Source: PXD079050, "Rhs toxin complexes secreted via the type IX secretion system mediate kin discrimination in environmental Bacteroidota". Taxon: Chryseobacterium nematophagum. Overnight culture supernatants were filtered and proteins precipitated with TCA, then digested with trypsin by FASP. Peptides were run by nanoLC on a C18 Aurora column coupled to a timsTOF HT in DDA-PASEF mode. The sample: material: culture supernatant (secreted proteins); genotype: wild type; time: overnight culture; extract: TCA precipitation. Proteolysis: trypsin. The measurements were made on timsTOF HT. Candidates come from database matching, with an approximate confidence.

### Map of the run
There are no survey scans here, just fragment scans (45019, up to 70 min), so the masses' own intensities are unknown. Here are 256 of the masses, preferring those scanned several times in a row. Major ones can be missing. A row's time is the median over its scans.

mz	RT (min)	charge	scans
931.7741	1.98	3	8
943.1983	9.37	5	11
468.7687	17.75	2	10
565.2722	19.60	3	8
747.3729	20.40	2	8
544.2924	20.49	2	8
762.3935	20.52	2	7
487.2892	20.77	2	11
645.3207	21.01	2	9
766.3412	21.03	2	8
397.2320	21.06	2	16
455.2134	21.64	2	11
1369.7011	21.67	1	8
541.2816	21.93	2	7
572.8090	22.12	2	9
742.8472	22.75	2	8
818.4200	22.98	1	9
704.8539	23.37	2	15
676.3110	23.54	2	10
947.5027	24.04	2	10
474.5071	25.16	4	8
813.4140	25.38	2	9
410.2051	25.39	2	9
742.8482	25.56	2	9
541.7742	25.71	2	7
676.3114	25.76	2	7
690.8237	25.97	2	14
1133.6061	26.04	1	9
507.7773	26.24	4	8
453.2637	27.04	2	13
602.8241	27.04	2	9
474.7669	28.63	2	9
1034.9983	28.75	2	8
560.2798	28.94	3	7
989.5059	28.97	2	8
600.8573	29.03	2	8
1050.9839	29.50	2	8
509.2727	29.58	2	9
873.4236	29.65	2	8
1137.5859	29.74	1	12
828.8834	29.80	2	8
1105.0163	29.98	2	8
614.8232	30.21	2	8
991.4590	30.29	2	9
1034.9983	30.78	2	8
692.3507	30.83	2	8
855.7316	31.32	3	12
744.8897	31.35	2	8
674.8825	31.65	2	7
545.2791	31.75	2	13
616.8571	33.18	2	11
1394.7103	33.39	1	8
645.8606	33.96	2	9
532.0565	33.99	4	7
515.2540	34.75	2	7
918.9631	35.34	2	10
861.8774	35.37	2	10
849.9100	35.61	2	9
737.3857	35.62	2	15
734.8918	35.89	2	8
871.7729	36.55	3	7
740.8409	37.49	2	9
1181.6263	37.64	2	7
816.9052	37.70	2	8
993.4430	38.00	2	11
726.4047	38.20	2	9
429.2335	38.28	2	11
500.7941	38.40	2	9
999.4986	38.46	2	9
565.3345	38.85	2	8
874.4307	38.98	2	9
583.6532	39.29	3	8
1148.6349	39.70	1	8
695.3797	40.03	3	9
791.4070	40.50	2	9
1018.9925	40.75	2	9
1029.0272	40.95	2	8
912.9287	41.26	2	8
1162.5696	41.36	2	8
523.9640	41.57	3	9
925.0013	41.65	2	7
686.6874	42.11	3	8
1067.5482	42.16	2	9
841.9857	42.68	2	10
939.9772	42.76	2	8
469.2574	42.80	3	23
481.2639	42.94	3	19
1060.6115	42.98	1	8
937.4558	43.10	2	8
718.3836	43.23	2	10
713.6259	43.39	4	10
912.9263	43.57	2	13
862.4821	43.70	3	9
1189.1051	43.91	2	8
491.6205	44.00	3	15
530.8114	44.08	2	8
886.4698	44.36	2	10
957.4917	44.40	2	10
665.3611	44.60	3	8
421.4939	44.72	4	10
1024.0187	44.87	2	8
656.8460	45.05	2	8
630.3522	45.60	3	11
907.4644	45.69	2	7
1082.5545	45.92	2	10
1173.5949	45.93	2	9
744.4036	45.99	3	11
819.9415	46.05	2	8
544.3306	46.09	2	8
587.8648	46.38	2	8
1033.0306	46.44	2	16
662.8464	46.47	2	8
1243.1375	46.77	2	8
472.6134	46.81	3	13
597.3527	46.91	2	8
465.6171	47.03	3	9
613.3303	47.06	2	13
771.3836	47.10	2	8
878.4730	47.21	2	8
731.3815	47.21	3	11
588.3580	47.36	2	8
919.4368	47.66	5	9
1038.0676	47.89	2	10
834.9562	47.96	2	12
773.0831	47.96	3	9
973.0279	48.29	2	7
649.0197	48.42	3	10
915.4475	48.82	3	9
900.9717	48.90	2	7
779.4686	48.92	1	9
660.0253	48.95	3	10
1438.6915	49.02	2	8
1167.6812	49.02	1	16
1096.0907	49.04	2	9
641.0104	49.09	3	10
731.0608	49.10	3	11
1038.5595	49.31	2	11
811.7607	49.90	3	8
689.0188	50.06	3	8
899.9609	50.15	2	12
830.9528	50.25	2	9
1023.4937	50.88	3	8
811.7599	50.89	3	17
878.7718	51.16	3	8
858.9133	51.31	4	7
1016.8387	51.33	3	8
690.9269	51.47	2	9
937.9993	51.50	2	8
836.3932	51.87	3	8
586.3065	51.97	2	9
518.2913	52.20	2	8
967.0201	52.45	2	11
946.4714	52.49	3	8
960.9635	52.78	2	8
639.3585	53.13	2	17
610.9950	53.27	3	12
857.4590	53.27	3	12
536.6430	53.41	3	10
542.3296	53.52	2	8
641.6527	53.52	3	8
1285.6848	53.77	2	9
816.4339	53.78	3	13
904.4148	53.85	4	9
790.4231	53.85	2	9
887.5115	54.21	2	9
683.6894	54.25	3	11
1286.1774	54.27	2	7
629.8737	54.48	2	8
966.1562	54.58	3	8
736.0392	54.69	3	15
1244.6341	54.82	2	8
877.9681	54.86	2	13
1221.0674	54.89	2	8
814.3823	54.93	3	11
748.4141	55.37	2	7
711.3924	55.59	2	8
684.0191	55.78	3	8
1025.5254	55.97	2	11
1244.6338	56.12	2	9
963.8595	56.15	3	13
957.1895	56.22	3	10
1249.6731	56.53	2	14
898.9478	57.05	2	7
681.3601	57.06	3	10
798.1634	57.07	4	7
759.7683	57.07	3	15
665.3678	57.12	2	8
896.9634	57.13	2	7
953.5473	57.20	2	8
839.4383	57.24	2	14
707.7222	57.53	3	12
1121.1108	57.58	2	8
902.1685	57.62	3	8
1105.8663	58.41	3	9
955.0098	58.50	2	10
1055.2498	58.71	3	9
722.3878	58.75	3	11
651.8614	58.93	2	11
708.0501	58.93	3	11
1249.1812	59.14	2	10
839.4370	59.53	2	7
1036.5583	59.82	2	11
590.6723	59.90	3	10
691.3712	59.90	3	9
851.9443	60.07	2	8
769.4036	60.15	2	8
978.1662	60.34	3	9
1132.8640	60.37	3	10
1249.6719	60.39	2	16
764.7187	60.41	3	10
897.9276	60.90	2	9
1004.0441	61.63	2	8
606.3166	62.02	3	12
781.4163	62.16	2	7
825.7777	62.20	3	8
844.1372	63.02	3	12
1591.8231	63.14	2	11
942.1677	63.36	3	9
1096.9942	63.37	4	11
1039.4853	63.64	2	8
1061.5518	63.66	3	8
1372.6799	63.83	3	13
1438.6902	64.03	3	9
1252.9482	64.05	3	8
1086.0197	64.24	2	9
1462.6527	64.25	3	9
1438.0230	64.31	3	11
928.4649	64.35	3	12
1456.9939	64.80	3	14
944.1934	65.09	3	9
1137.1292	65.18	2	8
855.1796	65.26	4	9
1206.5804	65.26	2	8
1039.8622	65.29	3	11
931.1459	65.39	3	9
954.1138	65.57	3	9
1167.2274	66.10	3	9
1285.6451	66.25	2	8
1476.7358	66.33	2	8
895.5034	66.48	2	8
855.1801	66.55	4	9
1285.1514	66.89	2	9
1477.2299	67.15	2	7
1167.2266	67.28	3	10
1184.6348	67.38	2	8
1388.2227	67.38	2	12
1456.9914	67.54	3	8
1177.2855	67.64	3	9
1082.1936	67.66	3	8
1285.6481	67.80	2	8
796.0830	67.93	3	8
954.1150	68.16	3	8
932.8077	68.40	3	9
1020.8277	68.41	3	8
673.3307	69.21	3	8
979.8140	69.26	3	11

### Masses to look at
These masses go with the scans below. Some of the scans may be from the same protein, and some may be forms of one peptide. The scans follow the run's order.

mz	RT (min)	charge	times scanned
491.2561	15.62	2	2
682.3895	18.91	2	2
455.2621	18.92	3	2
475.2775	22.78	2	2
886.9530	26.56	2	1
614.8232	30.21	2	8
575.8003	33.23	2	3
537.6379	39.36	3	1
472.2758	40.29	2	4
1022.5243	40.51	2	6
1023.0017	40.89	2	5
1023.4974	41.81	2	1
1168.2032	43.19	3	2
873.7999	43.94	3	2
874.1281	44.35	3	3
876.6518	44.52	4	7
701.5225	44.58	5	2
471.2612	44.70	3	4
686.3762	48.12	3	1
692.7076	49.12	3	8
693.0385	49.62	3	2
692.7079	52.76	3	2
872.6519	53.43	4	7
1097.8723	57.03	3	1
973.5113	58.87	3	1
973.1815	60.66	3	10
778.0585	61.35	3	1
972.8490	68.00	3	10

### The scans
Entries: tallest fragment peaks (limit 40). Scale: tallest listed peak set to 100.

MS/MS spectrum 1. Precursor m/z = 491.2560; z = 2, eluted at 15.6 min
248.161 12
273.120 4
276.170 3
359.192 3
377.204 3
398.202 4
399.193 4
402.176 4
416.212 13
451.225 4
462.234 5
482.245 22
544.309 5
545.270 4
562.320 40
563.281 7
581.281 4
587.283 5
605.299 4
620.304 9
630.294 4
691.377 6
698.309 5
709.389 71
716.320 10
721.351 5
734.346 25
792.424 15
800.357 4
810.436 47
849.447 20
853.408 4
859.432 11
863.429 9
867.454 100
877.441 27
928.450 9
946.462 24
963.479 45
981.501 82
Assignment: NGTFKGETK - very strong, 99%
Fragment annotation:
248.161 12 y2
273.120 4 b3
276.170 3 internal FK
359.192 3 y3-H2O
377.204 3 y3
398.202 4 ?
399.193 4 ?
402.176 4 b4-H2O
416.212 13 y4-H2O
451.225 4 ?
462.234 5 internal FKGE
482.245 22 precursor-H2O++
544.309 5 y5-H2O
545.270 4 ?
562.320 40 y5
563.281 7 ?
581.281 4 ?
587.283 5 ?
605.299 4 b6
620.304 9 ?
630.294 4 ?
691.377 6 y6-H2O
698.309 5 ?
709.389 71 y6
716.320 10 ?
721.351 5 ?
734.346 25 b7
792.424 15 y7-H2O
800.357 4 ?
810.436 47 y7
849.447 20 y8-H2O
853.408 4 ?
859.432 11 ?
863.429 9 ?
867.454 100 y8
877.441 27 ?
928.450 9 ?
946.462 24 ?
963.479 45 ?
981.501 82 precursor

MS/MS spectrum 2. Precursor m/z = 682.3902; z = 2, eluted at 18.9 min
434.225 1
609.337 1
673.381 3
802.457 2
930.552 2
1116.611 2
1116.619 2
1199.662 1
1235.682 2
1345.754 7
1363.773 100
Assignment: LLRNGTFKGETK - strong, 90%
Fragment annotation:
434.225 1 y4
609.337 1 b11++
673.381 3 precursor-H2O++
802.457 2 b7
930.552 2 b8
1116.611 2 ?
1116.619 2 b10
1199.662 1 b11-H2O
1235.682 2 ?
1345.754 7 ?
1363.773 100 precursor

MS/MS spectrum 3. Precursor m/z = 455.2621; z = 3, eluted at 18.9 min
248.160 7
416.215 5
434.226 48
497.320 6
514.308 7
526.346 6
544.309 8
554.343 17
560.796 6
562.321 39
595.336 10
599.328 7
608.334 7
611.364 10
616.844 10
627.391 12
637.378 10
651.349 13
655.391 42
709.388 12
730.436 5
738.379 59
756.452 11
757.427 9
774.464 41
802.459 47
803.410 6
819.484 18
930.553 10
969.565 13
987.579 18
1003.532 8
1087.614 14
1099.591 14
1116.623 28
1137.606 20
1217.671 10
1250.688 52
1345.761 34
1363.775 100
The same neutral mass as scan 2, in a different charge state and at about the same time. Shared peaks include scan 2's b7, b8, b10 and y4.
Assignment: LLRNGTFKGETK - very strong, 99%
Fragment annotation:
248.160 7 y2
416.215 5 y4-H2O
434.226 48 y4
497.320 6 b4
514.308 7 ?
526.346 6 a5
544.309 8 y5-H2O
554.343 17 b5
560.796 6 y10-NH3++
562.321 39 y5
595.336 10 ?
599.328 7 ?
608.334 7 ?
611.364 10 ?
616.844 10 y11-H2O++
627.391 12 a6
637.378 10 b6-H2O
651.349 13 ?
655.391 42 b6
709.388 12 y6
730.436 5 ?
738.379 59 ?
756.452 11 ?
757.427 9 ?
774.464 41 a7
802.459 47 b7
803.410 6 ?
819.484 18 ?
930.553 10 b8
969.565 13 b9-H2O
987.579 18 b9
1003.532 8 ?
1087.614 14 ?
1099.591 14 b10-NH3
1116.623 28 b10
1137.606 20 y10
1217.671 10 b11
1250.688 52 y11
1345.761 34 ?
1363.775 100 precursor

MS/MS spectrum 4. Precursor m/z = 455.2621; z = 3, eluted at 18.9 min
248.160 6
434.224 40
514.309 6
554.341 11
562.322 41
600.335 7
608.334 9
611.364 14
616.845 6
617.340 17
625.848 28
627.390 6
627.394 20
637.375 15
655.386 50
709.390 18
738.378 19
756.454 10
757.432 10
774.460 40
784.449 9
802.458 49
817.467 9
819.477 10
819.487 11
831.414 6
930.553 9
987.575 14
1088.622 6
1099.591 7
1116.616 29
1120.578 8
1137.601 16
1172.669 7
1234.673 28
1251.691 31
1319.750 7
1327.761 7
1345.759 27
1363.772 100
The same precursor as scan 3 and at about the same time. The peaks in common include scan 3's b8, b9, b10, y2, y4, y5, y6 and y10.
Assignment: LLRNGTFKGETK - very strong, 99%
Fragment annotation:
248.160 6 y2
434.224 40 y4
514.309 6 ?
554.341 11 b5
562.322 41 y5
600.335 7 b11-H2O++
608.334 9 ?
611.364 14 ?
616.845 6 y11-H2O++
617.340 17 ?
625.848 28 y11++
627.390 6 ?
627.394 20 a6
637.375 15 b6-H2O
655.386 50 b6
709.390 18 y6
738.378 19 ?
756.454 10 ?
757.432 10 ?
774.460 40 a7
784.449 9 b7-H2O
802.458 49 b7
817.467 9 ?
819.477 10 ?
819.487 11 ?
831.414 6 ?
930.553 9 b8
987.575 14 b9
1088.622 6 a10
1099.591 7 b10-NH3
1116.616 29 b10
1120.578 8 y10-NH3
1137.601 16 y10
1172.669 7 ?
1234.673 28 ?
1251.691 31 ?
1319.750 7 ?
1327.761 7 ?
1345.759 27 ?
1363.772 100 precursor

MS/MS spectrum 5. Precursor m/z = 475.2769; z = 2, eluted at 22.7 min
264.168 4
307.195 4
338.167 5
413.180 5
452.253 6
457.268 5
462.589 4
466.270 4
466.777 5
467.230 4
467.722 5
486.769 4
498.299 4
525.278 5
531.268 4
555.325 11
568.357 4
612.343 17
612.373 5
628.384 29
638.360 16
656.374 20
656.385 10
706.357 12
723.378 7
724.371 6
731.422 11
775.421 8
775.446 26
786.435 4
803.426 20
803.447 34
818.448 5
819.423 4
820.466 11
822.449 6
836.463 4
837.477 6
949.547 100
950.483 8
Relative to scan 3, this peptide measures about 414.23 Da lighter. Moved by the same mass: scan 3's b11 to 803.447 (b7 here), y10 to 723.378 (y6 here), y11 to 836.463 (y7 here).
Assignment: LLRN(deam)GTFK - very strong, 99%
Fragment annotation:
264.168 4 ?
307.195 4 ?
338.167 5 ?
413.180 5 ?
452.253 6 y4
457.268 5 ?
462.589 4 ?
466.270 4 precursor-H2O++
466.777 5 ?
467.230 4 ?
467.722 5 ?
486.769 4 ?
498.299 4 b4
525.278 5 ?
531.268 4 ?
555.325 11 b5
568.357 4 ?
612.343 17 ?
612.373 5 ?
628.384 29 ?
638.360 16 b6-H2O
656.374 20 b6
656.385 10 ?
706.357 12 y6-NH3
723.378 7 y6
724.371 6 ?
731.422 11 ?
775.421 8 ?
775.446 26 a7
786.435 4 ?
803.426 20 ?
803.447 34 b7
818.448 5 y7-H2O
819.423 4 ?
820.466 11 ?
822.449 6 ?
836.463 4 y7
837.477 6 ?
949.547 100 precursor
950.483 8 ?

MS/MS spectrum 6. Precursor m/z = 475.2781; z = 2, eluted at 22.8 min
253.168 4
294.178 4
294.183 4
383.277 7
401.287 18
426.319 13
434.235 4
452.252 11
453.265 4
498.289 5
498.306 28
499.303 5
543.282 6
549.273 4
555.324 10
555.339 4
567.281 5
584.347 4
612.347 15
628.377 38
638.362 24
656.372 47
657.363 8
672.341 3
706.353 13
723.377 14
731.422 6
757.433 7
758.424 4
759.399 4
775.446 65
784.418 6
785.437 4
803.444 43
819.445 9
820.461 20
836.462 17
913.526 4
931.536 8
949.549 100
The same precursor as scan 5 and at about the same time. Recurring here: that scan's b4, b5, b6, b7, y4, y6 and y7.
Assignment: LLRN(deam)GTFK - very strong, 99%
Fragment annotation:
253.168 4 ?
294.178 4 ?
294.183 4 y2
383.277 7 b3
401.287 18 ?
426.319 13 ?
434.235 4 y4-H2O
452.252 11 y4
453.265 4 ?
498.289 5 ?
498.306 28 b4
499.303 5 ?
543.282 6 ?
549.273 4 y5-H2O
555.324 10 b5
555.339 4 ?
567.281 5 y5
584.347 4 ?
612.347 15 ?
628.377 38 a6
638.362 24 b6-H2O
656.372 47 b6
657.363 8 ?
672.341 3 ?
706.353 13 y6-NH3
723.377 14 y6
731.422 6 ?
757.433 7 ?
758.424 4 ?
759.399 4 ?
775.446 65 a7
784.418 6 ?
785.437 4 b7-H2O
803.444 43 b7
819.445 9 y7-NH3
820.461 20 ?
836.462 17 y7
913.526 4 ?
931.536 8 ?
949.549 100 precursor

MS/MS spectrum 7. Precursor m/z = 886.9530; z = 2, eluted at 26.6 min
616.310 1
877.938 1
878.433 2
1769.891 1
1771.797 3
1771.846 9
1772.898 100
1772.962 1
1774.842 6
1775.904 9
Assignment: NSSQKAKYTLFDASGR - weak, 60%
Fragment annotation:
616.310 1 b6
877.938 1 precursor-H2O++
878.433 2 precursor-NH3++
1769.891 1 ?
1771.797 3 ?
1771.846 9 ?
1772.898 100 precursor
1772.962 1 ?
1774.842 6 ?
1775.904 9 ?

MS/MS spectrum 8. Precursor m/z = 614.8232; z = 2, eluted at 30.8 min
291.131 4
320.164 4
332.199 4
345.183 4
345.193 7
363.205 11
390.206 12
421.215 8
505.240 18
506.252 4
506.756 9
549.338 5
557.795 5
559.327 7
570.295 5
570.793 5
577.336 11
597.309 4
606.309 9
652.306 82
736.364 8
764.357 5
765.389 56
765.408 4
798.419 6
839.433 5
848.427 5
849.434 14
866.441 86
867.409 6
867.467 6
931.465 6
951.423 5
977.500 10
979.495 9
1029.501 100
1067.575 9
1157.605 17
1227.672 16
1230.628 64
Assignment: AKYTLFDASGR - very strong, 99%
Fragment annotation:
291.131 4 ?
320.164 4 ?
332.199 4 ?
345.183 4 ?
345.193 7 b3-H2O
363.205 11 b3
390.206 12 y4
421.215 8 ?
505.240 18 y5
506.252 4 y9-H2O++
506.756 9 ?
549.338 5 a5
557.795 5 ?
559.327 7 b5-H2O
570.295 5 y10-H2O++
570.793 5 y10-NH3++
577.336 11 b5
597.309 4 ?
606.309 9 precursor-NH3++
652.306 82 y6
736.364 8 ?
764.357 5 ?
765.389 56 y7
765.408 4 ?
798.419 6 ?
839.433 5 b7
848.427 5 y8-H2O
849.434 14 ?
866.441 86 y8
867.409 6 ?
867.467 6 ?
931.465 6 ?
951.423 5 ?
977.500 10 ?
979.495 9 b9-H2O
1029.501 100 y9
1067.575 9 ?
1157.605 17 y10
1227.672 16 ?
1230.628 64 ?

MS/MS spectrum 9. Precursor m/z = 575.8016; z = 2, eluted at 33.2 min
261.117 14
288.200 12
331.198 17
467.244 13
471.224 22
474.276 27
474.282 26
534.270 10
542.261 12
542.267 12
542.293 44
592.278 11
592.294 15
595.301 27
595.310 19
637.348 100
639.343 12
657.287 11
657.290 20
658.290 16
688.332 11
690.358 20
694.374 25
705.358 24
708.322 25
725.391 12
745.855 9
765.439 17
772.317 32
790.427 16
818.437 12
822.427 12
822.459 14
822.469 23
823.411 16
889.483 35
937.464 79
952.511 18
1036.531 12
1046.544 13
Assignment: NFAIYPNPSK - very strong, 99%
Fragment annotation:
261.117 14 ?
288.200 12 ?
331.198 17 y3
467.244 13 ?
471.224 22 ?
474.276 27 ?
474.282 26 ?
534.270 10 ?
542.261 12 ?
542.267 12 ?
542.293 44 y5
592.278 11 b5-NH3
592.294 15 ?
595.301 27 ?
595.310 19 ?
637.348 100 ?
639.343 12 ?
657.287 11 ?
657.290 20 ?
658.290 16 ?
688.332 11 b6-H2O
690.358 20 ?
694.374 25 ?
705.358 24 y6
708.322 25 ?
725.391 12 ?
745.855 9 ?
765.439 17 ?
772.317 32 ?
790.427 16 ?
818.437 12 y7
822.427 12 ?
822.459 14 ?
822.469 23 ?
823.411 16 ?
889.483 35 y8
937.464 79 ?
952.511 18 ?
1036.531 12 y9
1046.544 13 ?

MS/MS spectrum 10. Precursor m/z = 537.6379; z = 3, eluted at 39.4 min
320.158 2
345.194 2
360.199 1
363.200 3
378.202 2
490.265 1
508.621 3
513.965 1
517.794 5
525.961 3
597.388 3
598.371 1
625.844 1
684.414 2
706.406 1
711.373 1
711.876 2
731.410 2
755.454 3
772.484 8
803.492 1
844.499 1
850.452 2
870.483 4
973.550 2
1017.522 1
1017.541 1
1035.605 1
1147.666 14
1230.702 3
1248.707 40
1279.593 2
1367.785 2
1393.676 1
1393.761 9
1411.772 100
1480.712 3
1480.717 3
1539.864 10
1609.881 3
Relative to scan 8, this peptide measures about 382.26 Da heavier. The peaks in common include that scan's b3. Shifted by that mass: scan 8's y4 to 772.484 (y7 here), y7 to 1147.666 (y10 here), y8 to 1248.707 (y11 here), y9 to 1411.772 (y12 here), y10 to 1539.864 (y13 here).
Assignment: AKYTLFDASGRLLR - strong, 90%
Fragment annotation:
320.158 2 ?
345.194 2 b3-H2O
360.199 1 ?
363.200 3 b3
378.202 2 internal YTL
490.265 1 ?
508.621 3 ?
513.965 1 ?
517.794 5 y9++
525.961 3 ?
597.388 3 y5-NH3
598.371 1 ?
625.844 1 ?
684.414 2 y6-NH3
706.406 1 b6-H2O
711.373 1 ?
711.876 2 ?
731.410 2 ?
755.454 3 y7-NH3
772.484 8 y7
803.492 1 ?
844.499 1 ?
850.452 2 ?
870.483 4 y8-NH3
973.550 2 ?
1017.522 1 ?
1017.541 1 y9-NH3
1035.605 1 ?
1147.666 14 y10
1230.702 3 y11-H2O
1248.707 40 y11
1279.593 2 ?
1367.785 2 ?
1393.676 1 ?
1393.761 9 y12-H2O
1411.772 100 y12
1480.712 3 ?
1480.717 3 ?
1539.864 10 y13
1609.881 3 ?

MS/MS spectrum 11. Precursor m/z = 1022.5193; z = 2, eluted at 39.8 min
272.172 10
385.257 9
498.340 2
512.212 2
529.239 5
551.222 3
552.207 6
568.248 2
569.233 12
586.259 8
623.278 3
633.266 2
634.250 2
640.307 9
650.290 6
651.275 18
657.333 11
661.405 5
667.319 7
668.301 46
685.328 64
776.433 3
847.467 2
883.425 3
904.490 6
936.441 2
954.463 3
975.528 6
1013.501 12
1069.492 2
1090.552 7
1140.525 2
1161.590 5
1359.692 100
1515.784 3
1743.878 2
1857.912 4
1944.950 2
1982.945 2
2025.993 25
Assignment: VSNNNGVPTADAGADYIIPR - very strong, 99%
Fragment annotation:
272.172 10 y2
385.257 9 y3
498.340 2 y4
512.212 2 b5-NH3
529.239 5 b5
551.222 3 ?
552.207 6 ?
568.248 2 b6-H2O
569.233 12 b6-NH3
586.259 8 b6
623.278 3 ?
633.266 2 ?
634.250 2 ?
640.307 9 ?
650.290 6 ?
651.275 18 ?
657.333 11 a7
661.405 5 y5
667.319 7 b7-H2O
668.301 46 b7-NH3
685.328 64 b7
776.433 3 y6
847.467 2 y7
883.425 3 b9
904.490 6 y8
936.441 2 ?
954.463 3 b10
975.528 6 y9
1013.501 12 precursor-H2O++
1069.492 2 b11
1090.552 7 y10
1140.525 2 b12
1161.590 5 y11
1359.692 100 y13
1515.784 3 y15
1743.878 2 y17
1857.912 4 y18
1944.950 2 y19
1982.945 2 ?
2025.993 25 ?

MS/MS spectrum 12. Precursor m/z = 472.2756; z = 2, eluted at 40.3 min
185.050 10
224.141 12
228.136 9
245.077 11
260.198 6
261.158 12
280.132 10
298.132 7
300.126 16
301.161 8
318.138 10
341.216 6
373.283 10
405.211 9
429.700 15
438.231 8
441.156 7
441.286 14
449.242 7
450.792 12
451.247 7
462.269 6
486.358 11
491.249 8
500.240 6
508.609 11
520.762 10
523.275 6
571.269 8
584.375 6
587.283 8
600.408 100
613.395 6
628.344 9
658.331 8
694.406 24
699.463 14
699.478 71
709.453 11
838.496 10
Assignment: DEVNILLK - very strong, 99%
Fragment annotation:
185.050 10 ?
224.141 12 ?
228.136 9 internal NI
245.077 11 b2
260.198 6 y2
261.158 12 ?
280.132 10 ?
298.132 7 ?
300.126 16 ?
301.161 8 ?
318.138 10 ?
341.216 6 internal NIL
373.283 10 y3
405.211 9 ?
429.700 15 ?
438.231 8 ?
441.156 7 b4-NH3
441.286 14 ?
449.242 7 ?
450.792 12 ?
451.247 7 ?
462.269 6 ?
486.358 11 y4
491.249 8 ?
500.240 6 ?
508.609 11 ?
520.762 10 ?
523.275 6 ?
571.269 8 b5
584.375 6 ?
587.283 8 ?
600.408 100 y5
613.395 6 ?
628.344 9 ?
658.331 8 ?
694.406 24 ?
699.463 14 ?
699.478 71 y6
709.453 11 ?
838.496 10 ?

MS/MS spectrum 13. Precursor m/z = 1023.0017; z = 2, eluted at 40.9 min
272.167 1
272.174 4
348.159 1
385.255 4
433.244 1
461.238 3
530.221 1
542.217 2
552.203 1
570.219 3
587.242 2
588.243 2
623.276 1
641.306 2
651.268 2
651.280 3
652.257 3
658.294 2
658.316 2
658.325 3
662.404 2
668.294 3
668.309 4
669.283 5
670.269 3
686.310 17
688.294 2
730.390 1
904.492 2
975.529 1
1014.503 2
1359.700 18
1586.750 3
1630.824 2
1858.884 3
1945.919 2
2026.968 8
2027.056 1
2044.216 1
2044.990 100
Against scan 11, this peptide measures about 0.96 Da heavier. Recurring here: that scan's y2, y3, y8, y9 and y13. Moved by the same mass: that scan's y18 to 1858.884, y19 to 1945.919.
Assignment: VSNNN(deam)GVPTADAGADYIIPR - strong, 85%; VSN(deam)NNGVPTADAGADYIIPR - very weak, 5%; VSNN(deam)NGVPTADAGADYIIPR - very weak, 5%
Fragment annotation, taking the likeliest candidate:
272.167 1 ?
272.174 4 y2
348.159 1 ?
385.255 4 y3
433.244 1 ?
461.238 3 ?
530.221 1 b5
542.217 2 ?
552.203 1 ?
570.219 3 b6-NH3
587.242 2 b6
588.243 2 ?
623.276 1 ?
641.306 2 ?
651.268 2 ?
651.280 3 ?
652.257 3 ?
658.294 2 ?
658.316 2 a7
658.325 3 ?
662.404 2 ?
668.294 3 b7-H2O
668.309 4 ?
669.283 5 b7-NH3
670.269 3 ?
686.310 17 b7
688.294 2 ?
730.390 1 ?
904.492 2 y8
975.529 1 y9
1014.503 2 precursor-NH3++
1359.700 18 y13
1586.750 3 ?
1630.824 2 y16
1858.884 3 y18
1945.919 2 y19
2026.968 8 ?
2027.056 1 ?
2044.216 1 ?
2044.990 100 precursor

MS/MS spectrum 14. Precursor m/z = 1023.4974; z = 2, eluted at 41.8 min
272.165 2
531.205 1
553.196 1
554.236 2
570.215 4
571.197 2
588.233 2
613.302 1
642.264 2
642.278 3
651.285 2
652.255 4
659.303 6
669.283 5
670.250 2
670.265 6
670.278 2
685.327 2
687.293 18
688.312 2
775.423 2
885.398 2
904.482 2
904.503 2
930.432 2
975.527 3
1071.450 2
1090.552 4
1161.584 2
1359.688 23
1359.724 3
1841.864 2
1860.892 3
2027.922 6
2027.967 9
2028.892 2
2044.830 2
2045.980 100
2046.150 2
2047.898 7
Assignment: VSN(deam)NN(deam)GVPTADAGADYIIPR - very weak, 35%; VSNN(deam)N(deam)GVPTADAGADYIIPR - very weak, 35%; VSN(deam)N(deam)NGVPTADAGADYIIPR - very weak, 15%
Fragment annotation, taking the likeliest candidate:
272.165 2 ?
531.205 1 b5
553.196 1 ?
554.236 2 ?
570.215 4 b6-H2O
571.197 2 b6-NH3
588.233 2 b6
613.302 1 ?
642.264 2 ?
642.278 3 ?
651.285 2 ?
652.255 4 ?
659.303 6 a7
669.283 5 b7-H2O
670.250 2 ?
670.265 6 b7-NH3
670.278 2 ?
685.327 2 ?
687.293 18 b7
688.312 2 ?
775.423 2 ?
885.398 2 b9
904.482 2 y8
904.503 2 ?
930.432 2 y18++
975.527 3 y9
1071.450 2 b11
1090.552 4 y10
1161.584 2 y11
1359.688 23 y13
1359.724 3 ?
1841.864 2 y18-H2O
1860.892 3 ?
2027.922 6 ?
2027.967 9 ?
2028.892 2 ?
2044.830 2 ?
2045.980 100 precursor
2046.150 2 ?
2047.898 7 ?

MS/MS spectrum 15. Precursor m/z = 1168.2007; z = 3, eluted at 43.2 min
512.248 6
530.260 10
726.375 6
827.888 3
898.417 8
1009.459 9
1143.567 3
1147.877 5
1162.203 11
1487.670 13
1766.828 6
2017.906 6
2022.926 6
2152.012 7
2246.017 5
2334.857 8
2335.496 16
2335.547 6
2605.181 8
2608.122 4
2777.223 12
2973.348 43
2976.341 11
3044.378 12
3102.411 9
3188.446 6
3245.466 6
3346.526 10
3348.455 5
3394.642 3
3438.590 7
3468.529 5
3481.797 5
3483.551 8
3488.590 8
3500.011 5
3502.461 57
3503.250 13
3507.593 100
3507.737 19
Assignment: GVTGSGAPVGDPFDIDYVAHEM(ox)GHQFGANHTFR - strong, 90%
Fragment annotation:
512.248 6 b7-H2O
530.260 10 b7
726.375 6 b9
827.888 3 ?
898.417 8 b11
1009.459 9 y17++
1143.567 3 ?
1147.877 5 ?
1162.203 11 precursor-H2O+++
1487.670 13 ?
1766.828 6 ?
2017.906 6 y17
2022.926 6 ?
2152.012 7 ?
2246.017 5 y19
2334.857 8 ?
2335.496 16 ?
2335.547 6 ?
2605.181 8 y22
2608.122 4 ?
2777.223 12 y24
2973.348 43 y26
2976.341 11 ?
3044.378 12 y27
3102.411 9 ?
3188.446 6 y29
3245.466 6 y30
3346.526 10 y31
3348.455 5 ?
3394.642 3 ?
3438.590 7 ?
3468.529 5 ?
3481.797 5 ?
3483.551 8 ?
3488.590 8 ?
3500.011 5 ?
3502.461 57 ?
3503.250 13 ?
3507.593 100 ?
3507.737 19 ?

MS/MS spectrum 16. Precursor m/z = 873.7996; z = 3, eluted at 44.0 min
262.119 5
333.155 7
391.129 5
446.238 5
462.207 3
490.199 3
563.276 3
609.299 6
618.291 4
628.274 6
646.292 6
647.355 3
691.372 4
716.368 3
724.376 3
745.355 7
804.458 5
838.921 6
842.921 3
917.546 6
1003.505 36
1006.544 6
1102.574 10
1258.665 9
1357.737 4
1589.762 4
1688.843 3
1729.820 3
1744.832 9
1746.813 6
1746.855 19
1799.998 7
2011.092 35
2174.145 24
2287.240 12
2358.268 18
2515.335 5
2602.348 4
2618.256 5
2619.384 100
Compared with scan 9, the neutral mass is about 1468.79 Da heavier. Shifted by that mass: scan 9's y3 to 1799.998 (y16 here), y5 to 2011.092 (y18 here), y6 to 2174.145 (y19 here), y7 to 2287.240 (y20 here), y8 to 2358.268 (y21 here).
Assignment: NFAIYPNPSKDEVNILLKNSSQK - strong, 90%
Fragment annotation:
262.119 5 b2
333.155 7 b3
391.129 5 ?
446.238 5 b4
462.207 3 ?
490.199 3 ?
563.276 3 y5
609.299 6 b5
618.291 4 ?
628.274 6 ?
646.292 6 ?
647.355 3 ?
691.372 4 y6
716.368 3 ?
724.376 3 ?
745.355 7 ?
804.458 5 y7
838.921 6 ?
842.921 3 b15-H2O++
917.546 6 y8
1003.505 36 ?
1006.544 6 ?
1102.574 10 ?
1258.665 9 ?
1357.737 4 ?
1589.762 4 b14
1688.843 3 ?
1729.820 3 ?
1744.832 9 ?
1746.813 6 ?
1746.855 19 ?
1799.998 7 y16
2011.092 35 y18
2174.145 24 y19
2287.240 12 y20
2358.268 18 y21
2515.335 5 ?
2602.348 4 ?
2618.256 5 ?
2619.384 100 precursor

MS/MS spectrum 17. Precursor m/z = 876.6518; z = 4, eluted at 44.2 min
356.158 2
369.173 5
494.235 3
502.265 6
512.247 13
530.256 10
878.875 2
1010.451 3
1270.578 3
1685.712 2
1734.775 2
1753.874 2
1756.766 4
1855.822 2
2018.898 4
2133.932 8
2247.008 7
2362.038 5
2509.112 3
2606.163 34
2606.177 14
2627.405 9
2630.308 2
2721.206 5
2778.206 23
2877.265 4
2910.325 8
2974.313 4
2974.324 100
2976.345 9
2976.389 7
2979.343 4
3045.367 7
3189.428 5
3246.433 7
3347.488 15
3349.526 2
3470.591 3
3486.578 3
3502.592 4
Compared with scan 15, the neutral mass is about 1.00 Da heavier. Recurring here: that scan's b7. Moved by the same mass: that scan's y17 to 2018.898, y19 to 2247.008, y22 to 2606.163, y24 to 2778.206, y26 to 2974.324.
Assignment: GVTGSGAPVGDPFDIDYVAHEM(ox)GHQ(deam)FGANHTFR - weak, 50%; GVTGSGAPVGDPFDIDYVAHEM(ox)GHQFGAN(deam)HTFR - very weak, 35%
Fragment annotation, taking the likeliest candidate:
356.158 2 ?
369.173 5 ?
494.235 3 ?
502.265 6 a7
512.247 13 b7-H2O
530.256 10 b7
878.875 2 y15++
1010.451 3 ?
1270.578 3 ?
1685.712 2 y14
1734.775 2 ?
1753.874 2 ?
1756.766 4 y15
1855.822 2 y16
2018.898 4 y17
2133.932 8 y18
2247.008 7 y19
2362.038 5 y20
2509.112 3 y21
2606.163 34 y22
2606.177 14 ?
2627.405 9 ?
2630.308 2 ?
2721.206 5 y23
2778.206 23 y24
2877.265 4 y25
2910.325 8 y26-CH4SO
2974.313 4 ?
2974.324 100 y26
2976.345 9 ?
2976.389 7 ?
2979.343 4 ?
3045.367 7 y27
3189.428 5 y29
3246.433 7 y30
3347.488 15 y31
3349.526 2 ?
3470.591 3 ?
3486.578 3 ?
3502.592 4 ?

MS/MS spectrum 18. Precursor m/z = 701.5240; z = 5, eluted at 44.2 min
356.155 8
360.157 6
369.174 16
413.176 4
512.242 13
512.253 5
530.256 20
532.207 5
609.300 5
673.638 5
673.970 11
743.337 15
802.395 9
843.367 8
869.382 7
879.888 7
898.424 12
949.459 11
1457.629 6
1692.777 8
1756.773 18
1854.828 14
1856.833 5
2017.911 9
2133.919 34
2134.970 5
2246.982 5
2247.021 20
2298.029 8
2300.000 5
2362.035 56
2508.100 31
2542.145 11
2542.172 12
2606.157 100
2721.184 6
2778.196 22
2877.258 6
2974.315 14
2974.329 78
Compared with scan 15, the neutral mass is about 1.00 Da heavier. The peaks in common include that scan's b7 and b11. Shifted by that mass: scan 15's y19 to 2247.021, y22 to 2606.157, y24 to 2778.196, y26 to 2974.315.
Assignment: GVTGSGAPVGDPFDIDYVAHEM(ox)GHQ(deam)FGANHTFR - moderate, 80%
Fragment annotation:
356.155 8 ?
360.157 6 internal DPF
369.174 16 internal PVGD
413.176 4 ?
512.242 13 b7-H2O
512.253 5 ?
530.256 20 b7
532.207 5 ?
609.300 5 b8-H2O
673.638 5 y17+++
673.970 11 y17+++ 13C
743.337 15 ?
802.395 9 y7
843.367 8 y14++
869.382 7 y22+++
879.888 7 ?
898.424 12 b11
949.459 11 y8
1457.629 6 ?
1692.777 8 ?
1756.773 18 y15
1854.828 14 ?
1856.833 5 ?
2017.911 9 ?
2133.919 34 y18
2134.970 5 ?
2246.982 5 ?
2247.021 20 y19
2298.029 8 y20-CH4SO
2300.000 5 ?
2362.035 56 y20
2508.100 31 ?
2542.145 11 y22-CH4SO
2542.172 12 ?
2606.157 100 y22
2721.184 6 y23
2778.196 22 y24
2877.258 6 y25
2974.315 14 y26
2974.329 78 ?

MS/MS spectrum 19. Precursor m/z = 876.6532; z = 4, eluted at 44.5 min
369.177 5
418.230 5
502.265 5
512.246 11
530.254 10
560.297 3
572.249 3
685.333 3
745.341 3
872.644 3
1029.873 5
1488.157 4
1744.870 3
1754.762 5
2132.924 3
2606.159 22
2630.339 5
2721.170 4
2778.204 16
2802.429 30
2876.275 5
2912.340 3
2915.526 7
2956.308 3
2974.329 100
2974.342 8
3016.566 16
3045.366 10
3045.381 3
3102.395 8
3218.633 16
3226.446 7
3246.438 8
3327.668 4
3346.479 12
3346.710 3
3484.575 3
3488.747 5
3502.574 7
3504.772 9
Assignment: GVTGSGAPVGDPFDIDYVAHEM(ox)GHQ(deam)FGANHTFR - weak, 40%; GVTGSGAPVGDPFDIDYVAHEM(ox)GHQFGAN(deam)HTFR - very weak, 35%
Fragment annotation, taking the likeliest candidate:
369.177 5 internal PVGD
418.230 5 ?
502.265 5 a7
512.246 11 b7-H2O
530.254 10 b7
560.297 3 y4
572.249 3 ?
685.333 3 ?
745.341 3 ?
872.644 3 ?
1029.873 5 ?
1488.157 4 ?
1744.870 3 ?
1754.762 5 ?
2132.924 3 ?
2606.159 22 y22
2630.339 5 ?
2721.170 4 y23
2778.204 16 y24
2802.429 30 ?
2876.275 5 ?
2912.340 3 ?
2915.526 7 ?
2956.308 3 y26-H2O
2974.329 100 y26
2974.342 8 ?
3016.566 16 ?
3045.366 10 y27
3045.381 3 ?
3102.395 8 y28
3218.633 16 ?
3226.446 7 ?
3246.438 8 y30
3327.668 4 ?
3346.479 12 ?
3346.710 3 ?
3484.575 3 ?
3488.747 5 ?
3502.574 7 ?
3504.772 9 ?

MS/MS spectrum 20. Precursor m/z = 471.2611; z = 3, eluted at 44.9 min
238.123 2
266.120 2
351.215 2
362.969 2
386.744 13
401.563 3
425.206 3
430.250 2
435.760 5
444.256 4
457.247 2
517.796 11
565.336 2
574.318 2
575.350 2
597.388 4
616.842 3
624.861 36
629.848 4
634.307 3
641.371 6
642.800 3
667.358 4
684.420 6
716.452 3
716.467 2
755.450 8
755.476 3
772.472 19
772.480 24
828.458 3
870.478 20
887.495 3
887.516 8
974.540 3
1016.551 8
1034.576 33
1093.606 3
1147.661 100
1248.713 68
Against scan 10, this peptide measures about 199.13 Da lighter. The peaks in common include scan 10's y7, y9++, y10 and y11.
Assignment: YTLFDASGRLLR - strong, 90%
Fragment annotation:
238.123 2 ?
266.120 2 ?
351.215 2 ?
362.969 2 ?
386.744 13 y7++
401.563 3 ?
425.206 3 ?
430.250 2 ?
435.760 5 ?
444.256 4 y8++
457.247 2 ?
517.796 11 y9++
565.336 2 y10-H2O++
574.318 2 ?
575.350 2 ?
597.388 4 y5-NH3
616.842 3 ?
624.861 36 y11++
629.848 4 ?
634.307 3 ?
641.371 6 ?
642.800 3 ?
667.358 4 ?
684.420 6 y6-NH3
716.452 3 ?
716.467 2 ?
755.450 8 y7-NH3
755.476 3 ?
772.472 19 ?
772.480 24 y7
828.458 3 ?
870.478 20 y8-NH3
887.495 3 y8
887.516 8 ?
974.540 3 ?
1016.551 8 y9-H2O
1034.576 33 y9
1093.606 3 ?
1147.661 100 y10
1248.713 68 y11

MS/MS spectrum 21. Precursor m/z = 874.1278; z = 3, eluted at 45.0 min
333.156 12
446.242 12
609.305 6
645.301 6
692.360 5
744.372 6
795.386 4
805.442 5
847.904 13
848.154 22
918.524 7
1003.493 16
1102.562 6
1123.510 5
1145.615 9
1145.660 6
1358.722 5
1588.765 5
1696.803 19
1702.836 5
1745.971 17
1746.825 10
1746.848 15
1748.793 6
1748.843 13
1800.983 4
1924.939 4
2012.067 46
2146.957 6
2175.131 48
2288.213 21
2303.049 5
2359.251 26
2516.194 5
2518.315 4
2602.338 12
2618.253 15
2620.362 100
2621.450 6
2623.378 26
Assignment: NFAIYPNPSKDEVNILLKNSSQ(deam)K - weak, 50%; NFAIYPNPSKDEVNILLKN(deam)SSQK - weak, 40%
Fragment annotation, taking the likeliest candidate:
333.156 12 b3
446.242 12 b4
609.305 6 b5
645.301 6 ?
692.360 5 y6
744.372 6 ?
795.386 4 b14++
805.442 5 y7
847.904 13 ?
848.154 22 ?
918.524 7 y8
1003.493 16 ?
1102.562 6 ?
1123.510 5 ?
1145.615 9 ?
1145.660 6 y10
1358.722 5 ?
1588.765 5 ?
1696.803 19 ?
1702.836 5 b15
1745.971 17 ?
1746.825 10 ?
1746.848 15 ?
1748.793 6 ?
1748.843 13 ?
1800.983 4 y16
1924.939 4 ?
2012.067 46 y18
2146.957 6 ?
2175.131 48 y19
2288.213 21 y20
2303.049 5 ?
2359.251 26 y21
2516.194 5 ?
2518.315 4 ?
2602.338 12 ?
2618.253 15 ?
2620.362 100 precursor
2621.450 6 ?
2623.378 26 ?

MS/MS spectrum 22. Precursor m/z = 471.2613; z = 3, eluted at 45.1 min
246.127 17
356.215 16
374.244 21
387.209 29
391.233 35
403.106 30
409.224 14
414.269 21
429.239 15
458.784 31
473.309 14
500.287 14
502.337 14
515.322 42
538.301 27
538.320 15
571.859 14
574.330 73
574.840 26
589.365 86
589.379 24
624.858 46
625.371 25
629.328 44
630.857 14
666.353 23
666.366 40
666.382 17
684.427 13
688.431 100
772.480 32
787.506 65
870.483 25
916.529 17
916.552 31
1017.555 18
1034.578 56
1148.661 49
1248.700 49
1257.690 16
The same precursor as scan 20 and at about the same time. Shared peaks include scan 20's y7, y9, y11 and y11++.
Assignment: YTLFDASGRLLR - strong, 90%
Fragment annotation:
246.127 17 ?
356.215 16 ?
374.244 21 ?
387.209 29 ?
391.233 35 ?
403.106 30 ?
409.224 14 ?
414.269 21 ?
429.239 15 ?
458.784 31 ?
473.309 14 ?
500.287 14 ?
502.337 14 ?
515.322 42 ?
538.301 27 ?
538.320 15 ?
571.859 14 ?
574.330 73 y10++
574.840 26 ?
589.365 86 ?
589.379 24 ?
624.858 46 y11++
625.371 25 ?
629.328 44 ?
630.857 14 ?
666.353 23 ?
666.366 40 ?
666.382 17 ?
684.427 13 ?
688.431 100 ?
772.480 32 y7
787.506 65 ?
870.483 25 y8-NH3
916.529 17 ?
916.552 31 ?
1017.555 18 y9-NH3
1034.578 56 y9
1148.661 49 ?
1248.700 49 y11
1257.690 16 ?

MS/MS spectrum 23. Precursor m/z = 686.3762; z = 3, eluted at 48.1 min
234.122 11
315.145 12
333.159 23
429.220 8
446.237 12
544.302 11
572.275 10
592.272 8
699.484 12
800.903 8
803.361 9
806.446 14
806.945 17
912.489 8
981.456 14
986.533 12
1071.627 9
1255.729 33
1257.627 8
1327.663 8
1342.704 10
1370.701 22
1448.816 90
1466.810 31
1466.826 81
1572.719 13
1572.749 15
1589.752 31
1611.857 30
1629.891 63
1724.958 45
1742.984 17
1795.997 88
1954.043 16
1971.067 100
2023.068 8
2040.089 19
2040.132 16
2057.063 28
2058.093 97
Assignment: no reliable match

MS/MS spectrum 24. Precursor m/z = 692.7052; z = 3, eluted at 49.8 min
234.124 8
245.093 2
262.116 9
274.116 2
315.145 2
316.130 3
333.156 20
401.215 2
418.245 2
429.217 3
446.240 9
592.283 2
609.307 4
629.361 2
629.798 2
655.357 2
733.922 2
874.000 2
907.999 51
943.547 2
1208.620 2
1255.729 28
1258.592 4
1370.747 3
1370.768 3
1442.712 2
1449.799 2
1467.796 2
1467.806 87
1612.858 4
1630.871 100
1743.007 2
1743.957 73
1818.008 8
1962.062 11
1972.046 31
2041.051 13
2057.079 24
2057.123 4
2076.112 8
Against scan 16, this peptide measures about 543.28 Da lighter. Recurring here: scan 16's b2, b3, b4 and b5. Shifted by that mass: scan 16's y18 to 1467.806 (y13 here), y19 to 1630.871 (y14 here), y20 to 1743.957 (y15 here).
Assignment: NFAIYPN(deam)PSKDEVNILLK - strong, 90%
Fragment annotation:
234.124 8 a2
245.093 2 b2-NH3
262.116 9 b2
274.116 2 ?
315.145 2 b3-H2O
316.130 3 b3-NH3
333.156 20 b3
401.215 2 ?
418.245 2 a4
429.217 3 b4-NH3
446.240 9 b4
592.283 2 b5-NH3
609.307 4 b5
629.361 2 ?
629.798 2 ?
655.357 2 ?
733.922 2 ?
874.000 2 ?
907.999 51 y16++
943.547 2 y8
1208.620 2 ?
1255.729 28 y11
1258.592 4 ?
1370.747 3 y12
1370.768 3 ?
1442.712 2 ?
1449.799 2 y13-H2O
1467.796 2 ?
1467.806 87 y13
1612.858 4 y14-H2O
1630.871 100 y14
1743.007 2 ?
1743.957 73 y15
1818.008 8 ?
1962.062 11 y17
1972.046 31 ?
2041.051 13 ?
2057.079 24 ?
2057.123 4 ?
2076.112 8 precursor

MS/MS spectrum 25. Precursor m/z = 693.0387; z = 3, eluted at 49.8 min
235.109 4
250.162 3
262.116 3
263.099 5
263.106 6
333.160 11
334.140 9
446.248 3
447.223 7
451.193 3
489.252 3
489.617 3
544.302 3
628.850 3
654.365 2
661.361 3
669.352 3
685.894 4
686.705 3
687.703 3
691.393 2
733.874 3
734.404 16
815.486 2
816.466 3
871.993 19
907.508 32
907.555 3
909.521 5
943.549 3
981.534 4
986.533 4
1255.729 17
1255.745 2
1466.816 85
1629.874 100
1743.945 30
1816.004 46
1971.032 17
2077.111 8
Assignment: N(deam)FAIYPNPSKDEVNILLK picked at isotope +1 - moderate, 80%
Fragment annotation:
235.109 4 a2
250.162 3 ?
262.116 3 ?
263.099 5 ?
263.106 6 b2
333.160 11 ?
334.140 9 b3
446.248 3 ?
447.223 7 b4
451.193 3 ?
489.252 3 ?
489.617 3 ?
544.302 3 ?
628.850 3 ?
654.365 2 y17+++
661.361 3 ?
669.352 3 ?
685.894 4 ?
686.705 3 precursor-H2O+++
687.703 3 ?
691.393 2 ?
733.874 3 ?
734.404 16 ?
815.486 2 ?
816.466 3 ?
871.993 19 y15++
907.508 32 y16++
907.555 3 ?
909.521 5 ?
943.549 3 y8
981.534 4 ?
986.533 4 ?
1255.729 17 y11
1255.745 2 ?
1466.816 85 y13
1629.874 100 y14
1743.945 30 ?
1816.004 46 ?
1971.032 17 ?
2077.111 8 ?

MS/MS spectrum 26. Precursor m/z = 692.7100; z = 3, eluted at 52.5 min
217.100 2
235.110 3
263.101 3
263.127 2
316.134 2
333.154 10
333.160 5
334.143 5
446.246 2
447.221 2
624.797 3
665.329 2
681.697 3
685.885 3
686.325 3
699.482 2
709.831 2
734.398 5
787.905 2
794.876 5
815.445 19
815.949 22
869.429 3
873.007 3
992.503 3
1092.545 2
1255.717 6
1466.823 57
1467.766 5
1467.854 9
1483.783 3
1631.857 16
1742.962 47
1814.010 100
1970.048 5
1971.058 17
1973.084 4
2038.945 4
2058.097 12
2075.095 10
Assignment: N(deam)FAIYPNPSKDEVNILLK - moderate, 80%
Fragment annotation:
217.100 2 ?
235.110 3 a2
263.101 3 b2
263.127 2 ?
316.134 2 b3-H2O
333.154 10 ?
333.160 5 ?
334.143 5 b3
446.246 2 ?
447.221 2 b4
624.797 3 b11++
665.329 2 ?
681.697 3 ?
685.885 3 ?
686.325 3 ?
699.482 2 y6
709.831 2 ?
734.398 5 ?
787.905 2 ?
794.876 5 ?
815.445 19 y14++
815.949 22 y14++ 13C
869.429 3 ?
873.007 3 ?
992.503 3 ?
1092.545 2 ?
1255.717 6 y11
1466.823 57 y13
1467.766 5 ?
1467.854 9 ?
1483.783 3 ?
1631.857 16 ?
1742.962 47 y15
1814.010 100 y16
1970.048 5 ?
1971.058 17 ?
1973.084 4 ?
2038.945 4 ?
2058.097 12 ?
2075.095 10 ?

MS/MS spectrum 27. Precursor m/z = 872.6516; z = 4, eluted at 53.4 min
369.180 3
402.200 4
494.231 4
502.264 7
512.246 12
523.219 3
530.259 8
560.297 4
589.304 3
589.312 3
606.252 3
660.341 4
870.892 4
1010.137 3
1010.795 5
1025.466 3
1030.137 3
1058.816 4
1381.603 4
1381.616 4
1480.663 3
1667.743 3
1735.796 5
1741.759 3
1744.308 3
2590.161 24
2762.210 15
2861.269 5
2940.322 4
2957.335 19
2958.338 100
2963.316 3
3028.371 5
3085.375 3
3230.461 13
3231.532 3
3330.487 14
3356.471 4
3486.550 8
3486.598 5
Assignment: GVTGSGAPVGDPFDIDYVAHEMGHQFGAN(deam)HTFR - weak, 45%; GVTGSGAPVGDPFDIDYVAHEMGHQ(deam)FGANHTFR - weak, 40%
Fragment annotation, taking the likeliest candidate:
369.180 3 internal PVGD
402.200 4 b5
494.231 4 ?
502.264 7 a7
512.246 12 b7-H2O
523.219 3 ?
530.259 8 b7
560.297 4 y4
589.304 3 ?
589.312 3 ?
606.252 3 ?
660.341 4 ?
870.892 4 y15++
1010.137 3 ?
1010.795 5 ?
1025.466 3 ?
1030.137 3 ?
1058.816 4 ?
1381.603 4 y24++
1381.616 4 ?
1480.663 3 ?
1667.743 3 ?
1735.796 5 ?
1741.759 3 ?
1744.308 3 precursor++
2590.161 24 y22
2762.210 15 y24
2861.269 5 y25
2940.322 4 y26-H2O
2957.335 19 ?
2958.338 100 y26
2963.316 3 ?
3028.371 5 ?
3085.375 3 ?
3230.461 13 y30
3231.532 3 ?
3330.487 14 ?
3356.471 4 ?
3486.550 8 ?
3486.598 5 ?

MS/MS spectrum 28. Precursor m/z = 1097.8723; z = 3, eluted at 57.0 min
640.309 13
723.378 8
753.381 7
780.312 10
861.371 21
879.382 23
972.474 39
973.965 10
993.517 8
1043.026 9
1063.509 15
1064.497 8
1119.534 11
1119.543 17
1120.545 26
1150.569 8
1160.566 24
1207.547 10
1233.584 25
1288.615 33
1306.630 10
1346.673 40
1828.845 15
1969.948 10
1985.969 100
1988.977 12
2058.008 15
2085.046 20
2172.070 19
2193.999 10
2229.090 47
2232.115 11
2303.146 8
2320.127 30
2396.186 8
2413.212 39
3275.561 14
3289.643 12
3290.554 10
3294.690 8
Assignment: DGGNSFTTVLAGSVPNNGSAVINFPNEDIASAR - strong, 90%
Fragment annotation:
640.309 13 ?
723.378 8 y13++
753.381 7 ?
780.312 10 b8
861.371 21 b9-H2O
879.382 23 b9
972.474 39 y9
973.965 10 ?
993.517 8 ?
1043.026 9 y20++
1063.509 15 b11
1064.497 8 ?
1119.534 11 ?
1119.543 17 y10
1120.545 26 ?
1150.569 8 y23++
1160.566 24 ?
1207.547 10 b13
1233.584 25 y11
1288.615 33 b14-H2O
1306.630 10 b14
1346.673 40 y12
1828.845 15 b20-H2O
1969.948 10 ?
1985.969 100 y19
1988.977 12 ?
2058.008 15 ?
2085.046 20 y20
2172.070 19 y21
2193.999 10 ?
2229.090 47 y22
2232.115 11 ?
2303.146 8 ?
2320.127 30 b24
2396.186 8 y24-NH3
2413.212 39 y24
3275.561 14 ?
3289.643 12 ?
3290.554 10 ?
3294.690 8 ?

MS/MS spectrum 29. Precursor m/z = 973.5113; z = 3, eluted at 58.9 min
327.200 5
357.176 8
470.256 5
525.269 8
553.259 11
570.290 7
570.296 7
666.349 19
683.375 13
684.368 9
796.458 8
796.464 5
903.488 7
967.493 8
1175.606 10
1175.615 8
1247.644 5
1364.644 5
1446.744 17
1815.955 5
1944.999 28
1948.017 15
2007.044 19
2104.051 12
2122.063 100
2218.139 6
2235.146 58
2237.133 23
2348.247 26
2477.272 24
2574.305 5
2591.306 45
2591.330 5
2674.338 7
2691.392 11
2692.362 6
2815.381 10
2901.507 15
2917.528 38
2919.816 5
Assignment: LNVNELIN(deam)GNYLISLDLDNGQKVTEK picked at isotope +1 - strong, 90%
Fragment annotation:
327.200 5 b3
357.176 8 internal NEL
470.256 5 ?
525.269 8 ?
553.259 11 b5-NH3
570.290 7 b5
570.296 7 ?
666.349 19 b6-NH3
683.375 13 b6
684.368 9 ?
796.458 8 b7
796.464 5 ?
903.488 7 y8
967.493 8 precursor-NH3+++
1175.606 10 ?
1175.615 8 ?
1247.644 5 ?
1364.644 5 ?
1446.744 17 y13
1815.955 5 ?
1944.999 28 ?
1948.017 15 ?
2007.044 19 y18
2104.051 12 y19-H2O
2122.063 100 y19
2218.139 6 y20-NH3
2235.146 58 y20
2237.133 23 ?
2348.247 26 y21
2477.272 24 y22
2574.305 5 y23-NH3
2591.306 45 ?
2591.330 5 y23
2674.338 7 ?
2691.392 11 ?
2692.362 6 ?
2815.381 10 ?
2901.507 15 ?
2917.528 38 precursor
2919.816 5 ?

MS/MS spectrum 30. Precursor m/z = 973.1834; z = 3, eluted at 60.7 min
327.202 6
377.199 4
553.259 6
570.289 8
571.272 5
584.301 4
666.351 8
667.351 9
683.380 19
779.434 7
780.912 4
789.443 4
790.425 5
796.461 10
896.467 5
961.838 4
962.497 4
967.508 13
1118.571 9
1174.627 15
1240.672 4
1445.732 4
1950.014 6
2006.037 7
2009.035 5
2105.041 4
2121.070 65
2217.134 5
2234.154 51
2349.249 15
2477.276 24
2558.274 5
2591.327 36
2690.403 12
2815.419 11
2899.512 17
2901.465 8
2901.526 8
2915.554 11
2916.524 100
Assignment: LNVNELINGNYLISLDLDN(deam)GQKVTEK - weak, 55%; LNVNELINGNYLISLDLDNGQKVTEK picked at isotope +1 - very weak, 10%; LNVNELINGNYLISLDLDNGQ(deam)KVTEK - very weak, 10%; LNVNELIN(deam)GNYLISLDLDNGQKVTEK - very weak, 10%
Fragment annotation, taking the likeliest candidate:
327.202 6 b3
377.199 4 y3
553.259 6 b5-NH3
570.289 8 b5
571.272 5 ?
584.301 4 ?
666.351 8 b6-NH3
667.351 9 ?
683.380 19 b6
779.434 7 b7-NH3
780.912 4 y14++
789.443 4 y7
790.425 5 ?
796.461 10 b7
896.467 5 ?
961.838 4 ?
962.497 4 ?
967.508 13 b9
1118.571 9 ?
1174.627 15 y21++
1240.672 4 ?
1445.732 4 ?
1950.014 6 ?
2006.037 7 ?
2009.035 5 ?
2105.041 4 y19-NH3
2121.070 65 ?
2217.134 5 y20-H2O
2234.154 51 ?
2349.249 15 ?
2477.276 24 y22
2558.274 5 ?
2591.327 36 y23
2690.403 12 y24
2815.419 11 ?
2899.512 17 ?
2901.465 8 ?
2901.526 8 ?
2915.554 11 ?
2916.524 100 ?

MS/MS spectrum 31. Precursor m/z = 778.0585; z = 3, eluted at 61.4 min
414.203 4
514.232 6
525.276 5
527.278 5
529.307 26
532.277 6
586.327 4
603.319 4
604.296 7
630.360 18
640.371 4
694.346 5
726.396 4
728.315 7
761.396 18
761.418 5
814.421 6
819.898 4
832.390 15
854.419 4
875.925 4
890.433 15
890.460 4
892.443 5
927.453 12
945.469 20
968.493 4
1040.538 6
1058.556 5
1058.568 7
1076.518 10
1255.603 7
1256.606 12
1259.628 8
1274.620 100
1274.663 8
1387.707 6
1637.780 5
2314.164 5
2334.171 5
Assignment: MSSILANDLIPTWEMTPSVAR - very strong, 99%
Fragment annotation:
414.203 4 ?
514.232 6 internal PTWE
525.276 5 ?
527.278 5 ?
529.307 26 y5
532.277 6 b5
586.327 4 ?
603.319 4 b6
604.296 7 ?
630.360 18 y6
640.371 4 ?
694.346 5 y12++
726.396 4 ?
728.315 7 ?
761.396 18 y7
761.418 5 ?
814.421 6 ?
819.898 4 ?
832.390 15 b8
854.419 4 ?
875.925 4 ?
890.433 15 y8
890.460 4 ?
892.443 5 y16-NH3++
927.453 12 b9-H2O
945.469 20 b9
968.493 4 ?
1040.538 6 b10-H2O
1058.556 5 b10
1058.568 7 ?
1076.518 10 y9
1255.603 7 ?
1256.606 12 y11-H2O
1259.628 8 ?
1274.620 100 y11
1274.663 8 ?
1387.707 6 y12
1637.780 5 ?
2314.164 5 ?
2334.171 5 ?

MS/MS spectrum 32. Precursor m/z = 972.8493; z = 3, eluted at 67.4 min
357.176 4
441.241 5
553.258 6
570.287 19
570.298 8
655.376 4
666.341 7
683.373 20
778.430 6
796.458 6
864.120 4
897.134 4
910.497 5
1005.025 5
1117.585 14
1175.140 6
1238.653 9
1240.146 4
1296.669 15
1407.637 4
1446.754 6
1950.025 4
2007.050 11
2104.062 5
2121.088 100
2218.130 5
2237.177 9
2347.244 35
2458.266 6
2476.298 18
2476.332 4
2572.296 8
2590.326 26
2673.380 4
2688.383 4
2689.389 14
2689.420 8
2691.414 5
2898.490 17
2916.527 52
Assignment: LNVNELINGNYLISLDLDNGQKVTEK - strong, 90%
Fragment annotation:
357.176 4 internal NEL
441.241 5 b4
553.258 6 b5-NH3
570.287 19 b5
570.298 8 ?
655.376 4 a6
666.341 7 b6-NH3
683.373 20 b6
778.430 6 ?
796.458 6 b7
864.120 4 y23+++
897.134 4 y24+++
910.497 5 b8
1005.025 5 ?
1117.585 14 y20++
1175.140 6 ?
1238.653 9 y22++
1240.146 4 ?
1296.669 15 ?
1407.637 4 ?
1446.754 6 y13
1950.025 4 y17
2007.050 11 y18
2104.062 5 y19-NH3
2121.088 100 y19
2218.130 5 ?
2237.177 9 ?
2347.244 35 y21
2458.266 6 y22-H2O
2476.298 18 y22
2476.332 4 ?
2572.296 8 y23-H2O
2590.326 26 y23
2673.380 4 ?
2688.383 4 ?
2689.389 14 y24
2689.420 8 ?
2691.414 5 ?
2898.490 17 ?
2916.527 52 precursor

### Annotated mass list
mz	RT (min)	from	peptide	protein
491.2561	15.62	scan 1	NGTFKGETK	T9SS C-terminal target domain-containing protein (A0A3M7L8S5)
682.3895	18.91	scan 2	LLRNGTFKGETK	T9SS C-terminal target domain-containing protein (A0A3M7L8S5)
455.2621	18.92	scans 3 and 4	LLRNGTFKGETK	T9SS C-terminal target domain-containing protein (A0A3M7L8S5)
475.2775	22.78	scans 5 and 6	LLRN(deam)GTFK	T9SS C-terminal target domain-containing protein (A0A3M7L8S5)
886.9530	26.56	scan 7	NSSQKAKYTLFDASGR (uncertain)	T9SS C-terminal target domain-containing protein (A0A3M7L8S5), if the peptide is right
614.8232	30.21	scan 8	AKYTLFDASGR	T9SS C-terminal target domain-containing protein (A0A3M7L8S5)
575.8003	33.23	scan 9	NFAIYPNPSK	T9SS C-terminal target domain-containing protein (A0A3M7L8S5)
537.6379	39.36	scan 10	AKYTLFDASGRLLR	T9SS C-terminal target domain-containing protein (A0A3M7L8S5)
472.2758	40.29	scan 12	DEVNILLK	T9SS C-terminal target domain-containing protein (A0A3M7L8S5)
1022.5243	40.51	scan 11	VSNNNGVPTADAGADYIIPR	T9SS C-terminal target domain-containing protein (A0A3M7L8S5)
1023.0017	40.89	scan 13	VSNNN(deam)GVPTADAGADYIIPR (site uncertain)	T9SS C-terminal target domain-containing protein (A0A3M7L8S5)
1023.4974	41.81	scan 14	VSN(deam)NN(deam)GVPTADAGADYIIPR (site uncertain)	T9SS C-terminal target domain-containing protein (A0A3M7L8S5)
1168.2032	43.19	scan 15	GVTGSGAPVGDPFDIDYVAHEM(ox)GHQFGANHTFR	T9SS C-terminal target domain-containing protein (A0A3M7L8S5)
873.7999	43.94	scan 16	NFAIYPNPSKDEVNILLKNSSQK	T9SS C-terminal target domain-containing protein (A0A3M7L8S5)
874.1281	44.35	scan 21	NFAIYPNPSKDEVNILLKNSSQ(deam)K (site uncertain)	T9SS C-terminal target domain-containing protein (A0A3M7L8S5)
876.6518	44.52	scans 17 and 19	GVTGSGAPVGDPFDIDYVAHEM(ox)GHQ(deam)FGANHTFR (site uncertain)	T9SS C-terminal target domain-containing protein (A0A3M7L8S5)
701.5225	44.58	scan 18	GVTGSGAPVGDPFDIDYVAHEM(ox)GHQ(deam)FGANHTFR (uncertain)	T9SS C-terminal target domain-containing protein (A0A3M7L8S5), if the peptide is right
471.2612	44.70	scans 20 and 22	YTLFDASGRLLR	T9SS C-terminal target domain-containing protein (A0A3M7L8S5)
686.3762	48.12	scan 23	unknown	-
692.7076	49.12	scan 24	NFAIYPN(deam)PSKDEVNILLK	T9SS C-terminal target domain-containing protein (A0A3M7L8S5)
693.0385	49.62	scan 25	N(deam)FAIYPNPSKDEVNILLK picked at isotope +1 (uncertain)	T9SS C-terminal target domain-containing protein (A0A3M7L8S5), if the peptide is right
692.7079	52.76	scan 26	N(deam)FAIYPNPSKDEVNILLK (uncertain)	T9SS C-terminal target domain-containing protein (A0A3M7L8S5), if the peptide is right
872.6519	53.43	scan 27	GVTGSGAPVGDPFDIDYVAHEMGHQFGAN(deam)HTFR (only a guess)	T9SS C-terminal target domain-containing protein (A0A3M7L8S5), if the peptide is right
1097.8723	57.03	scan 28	DGGNSFTTVLAGSVPNNGSAVINFPNEDIASAR	T9SS C-terminal target domain-containing protein (A0A3M7L8S5)
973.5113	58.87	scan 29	LNVNELIN(deam)GNYLISLDLDNGQKVTEK picked at isotope +1	T9SS C-terminal target domain-containing protein (A0A3M7L8S5)
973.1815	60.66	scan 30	LNVNELINGNYLISLDLDN(deam)GQKVTEK (modification uncertain)	T9SS C-terminal target domain-containing protein (A0A3M7L8S5)
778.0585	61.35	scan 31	MSSILANDLIPTWEMTPSVAR	T9SS C-terminal target domain-containing protein (A0A3M7L8S5)
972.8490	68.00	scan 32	LNVNELINGNYLISLDLDNGQKVTEK	T9SS C-terminal target domain-containing protein (A0A3M7L8S5)

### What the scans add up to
- Scans 1, 2, 3, 4, 5, 6, 8, 9, 10, 11, 12, 13, 14, 15, 16, 17, 20, 21, 22, 24, 28, 29, 30, 31 and 32: 15 peptides of T9SS C-terminal target domain-containing protein (D1632_16740, A0A3M7L8S5). These scans cover residues 317-349, 416-435, 495-515, 591-623 and 656-727 of its 732 residues. Scans 7, 18, 19, 25, 26 and 27 may belong here too.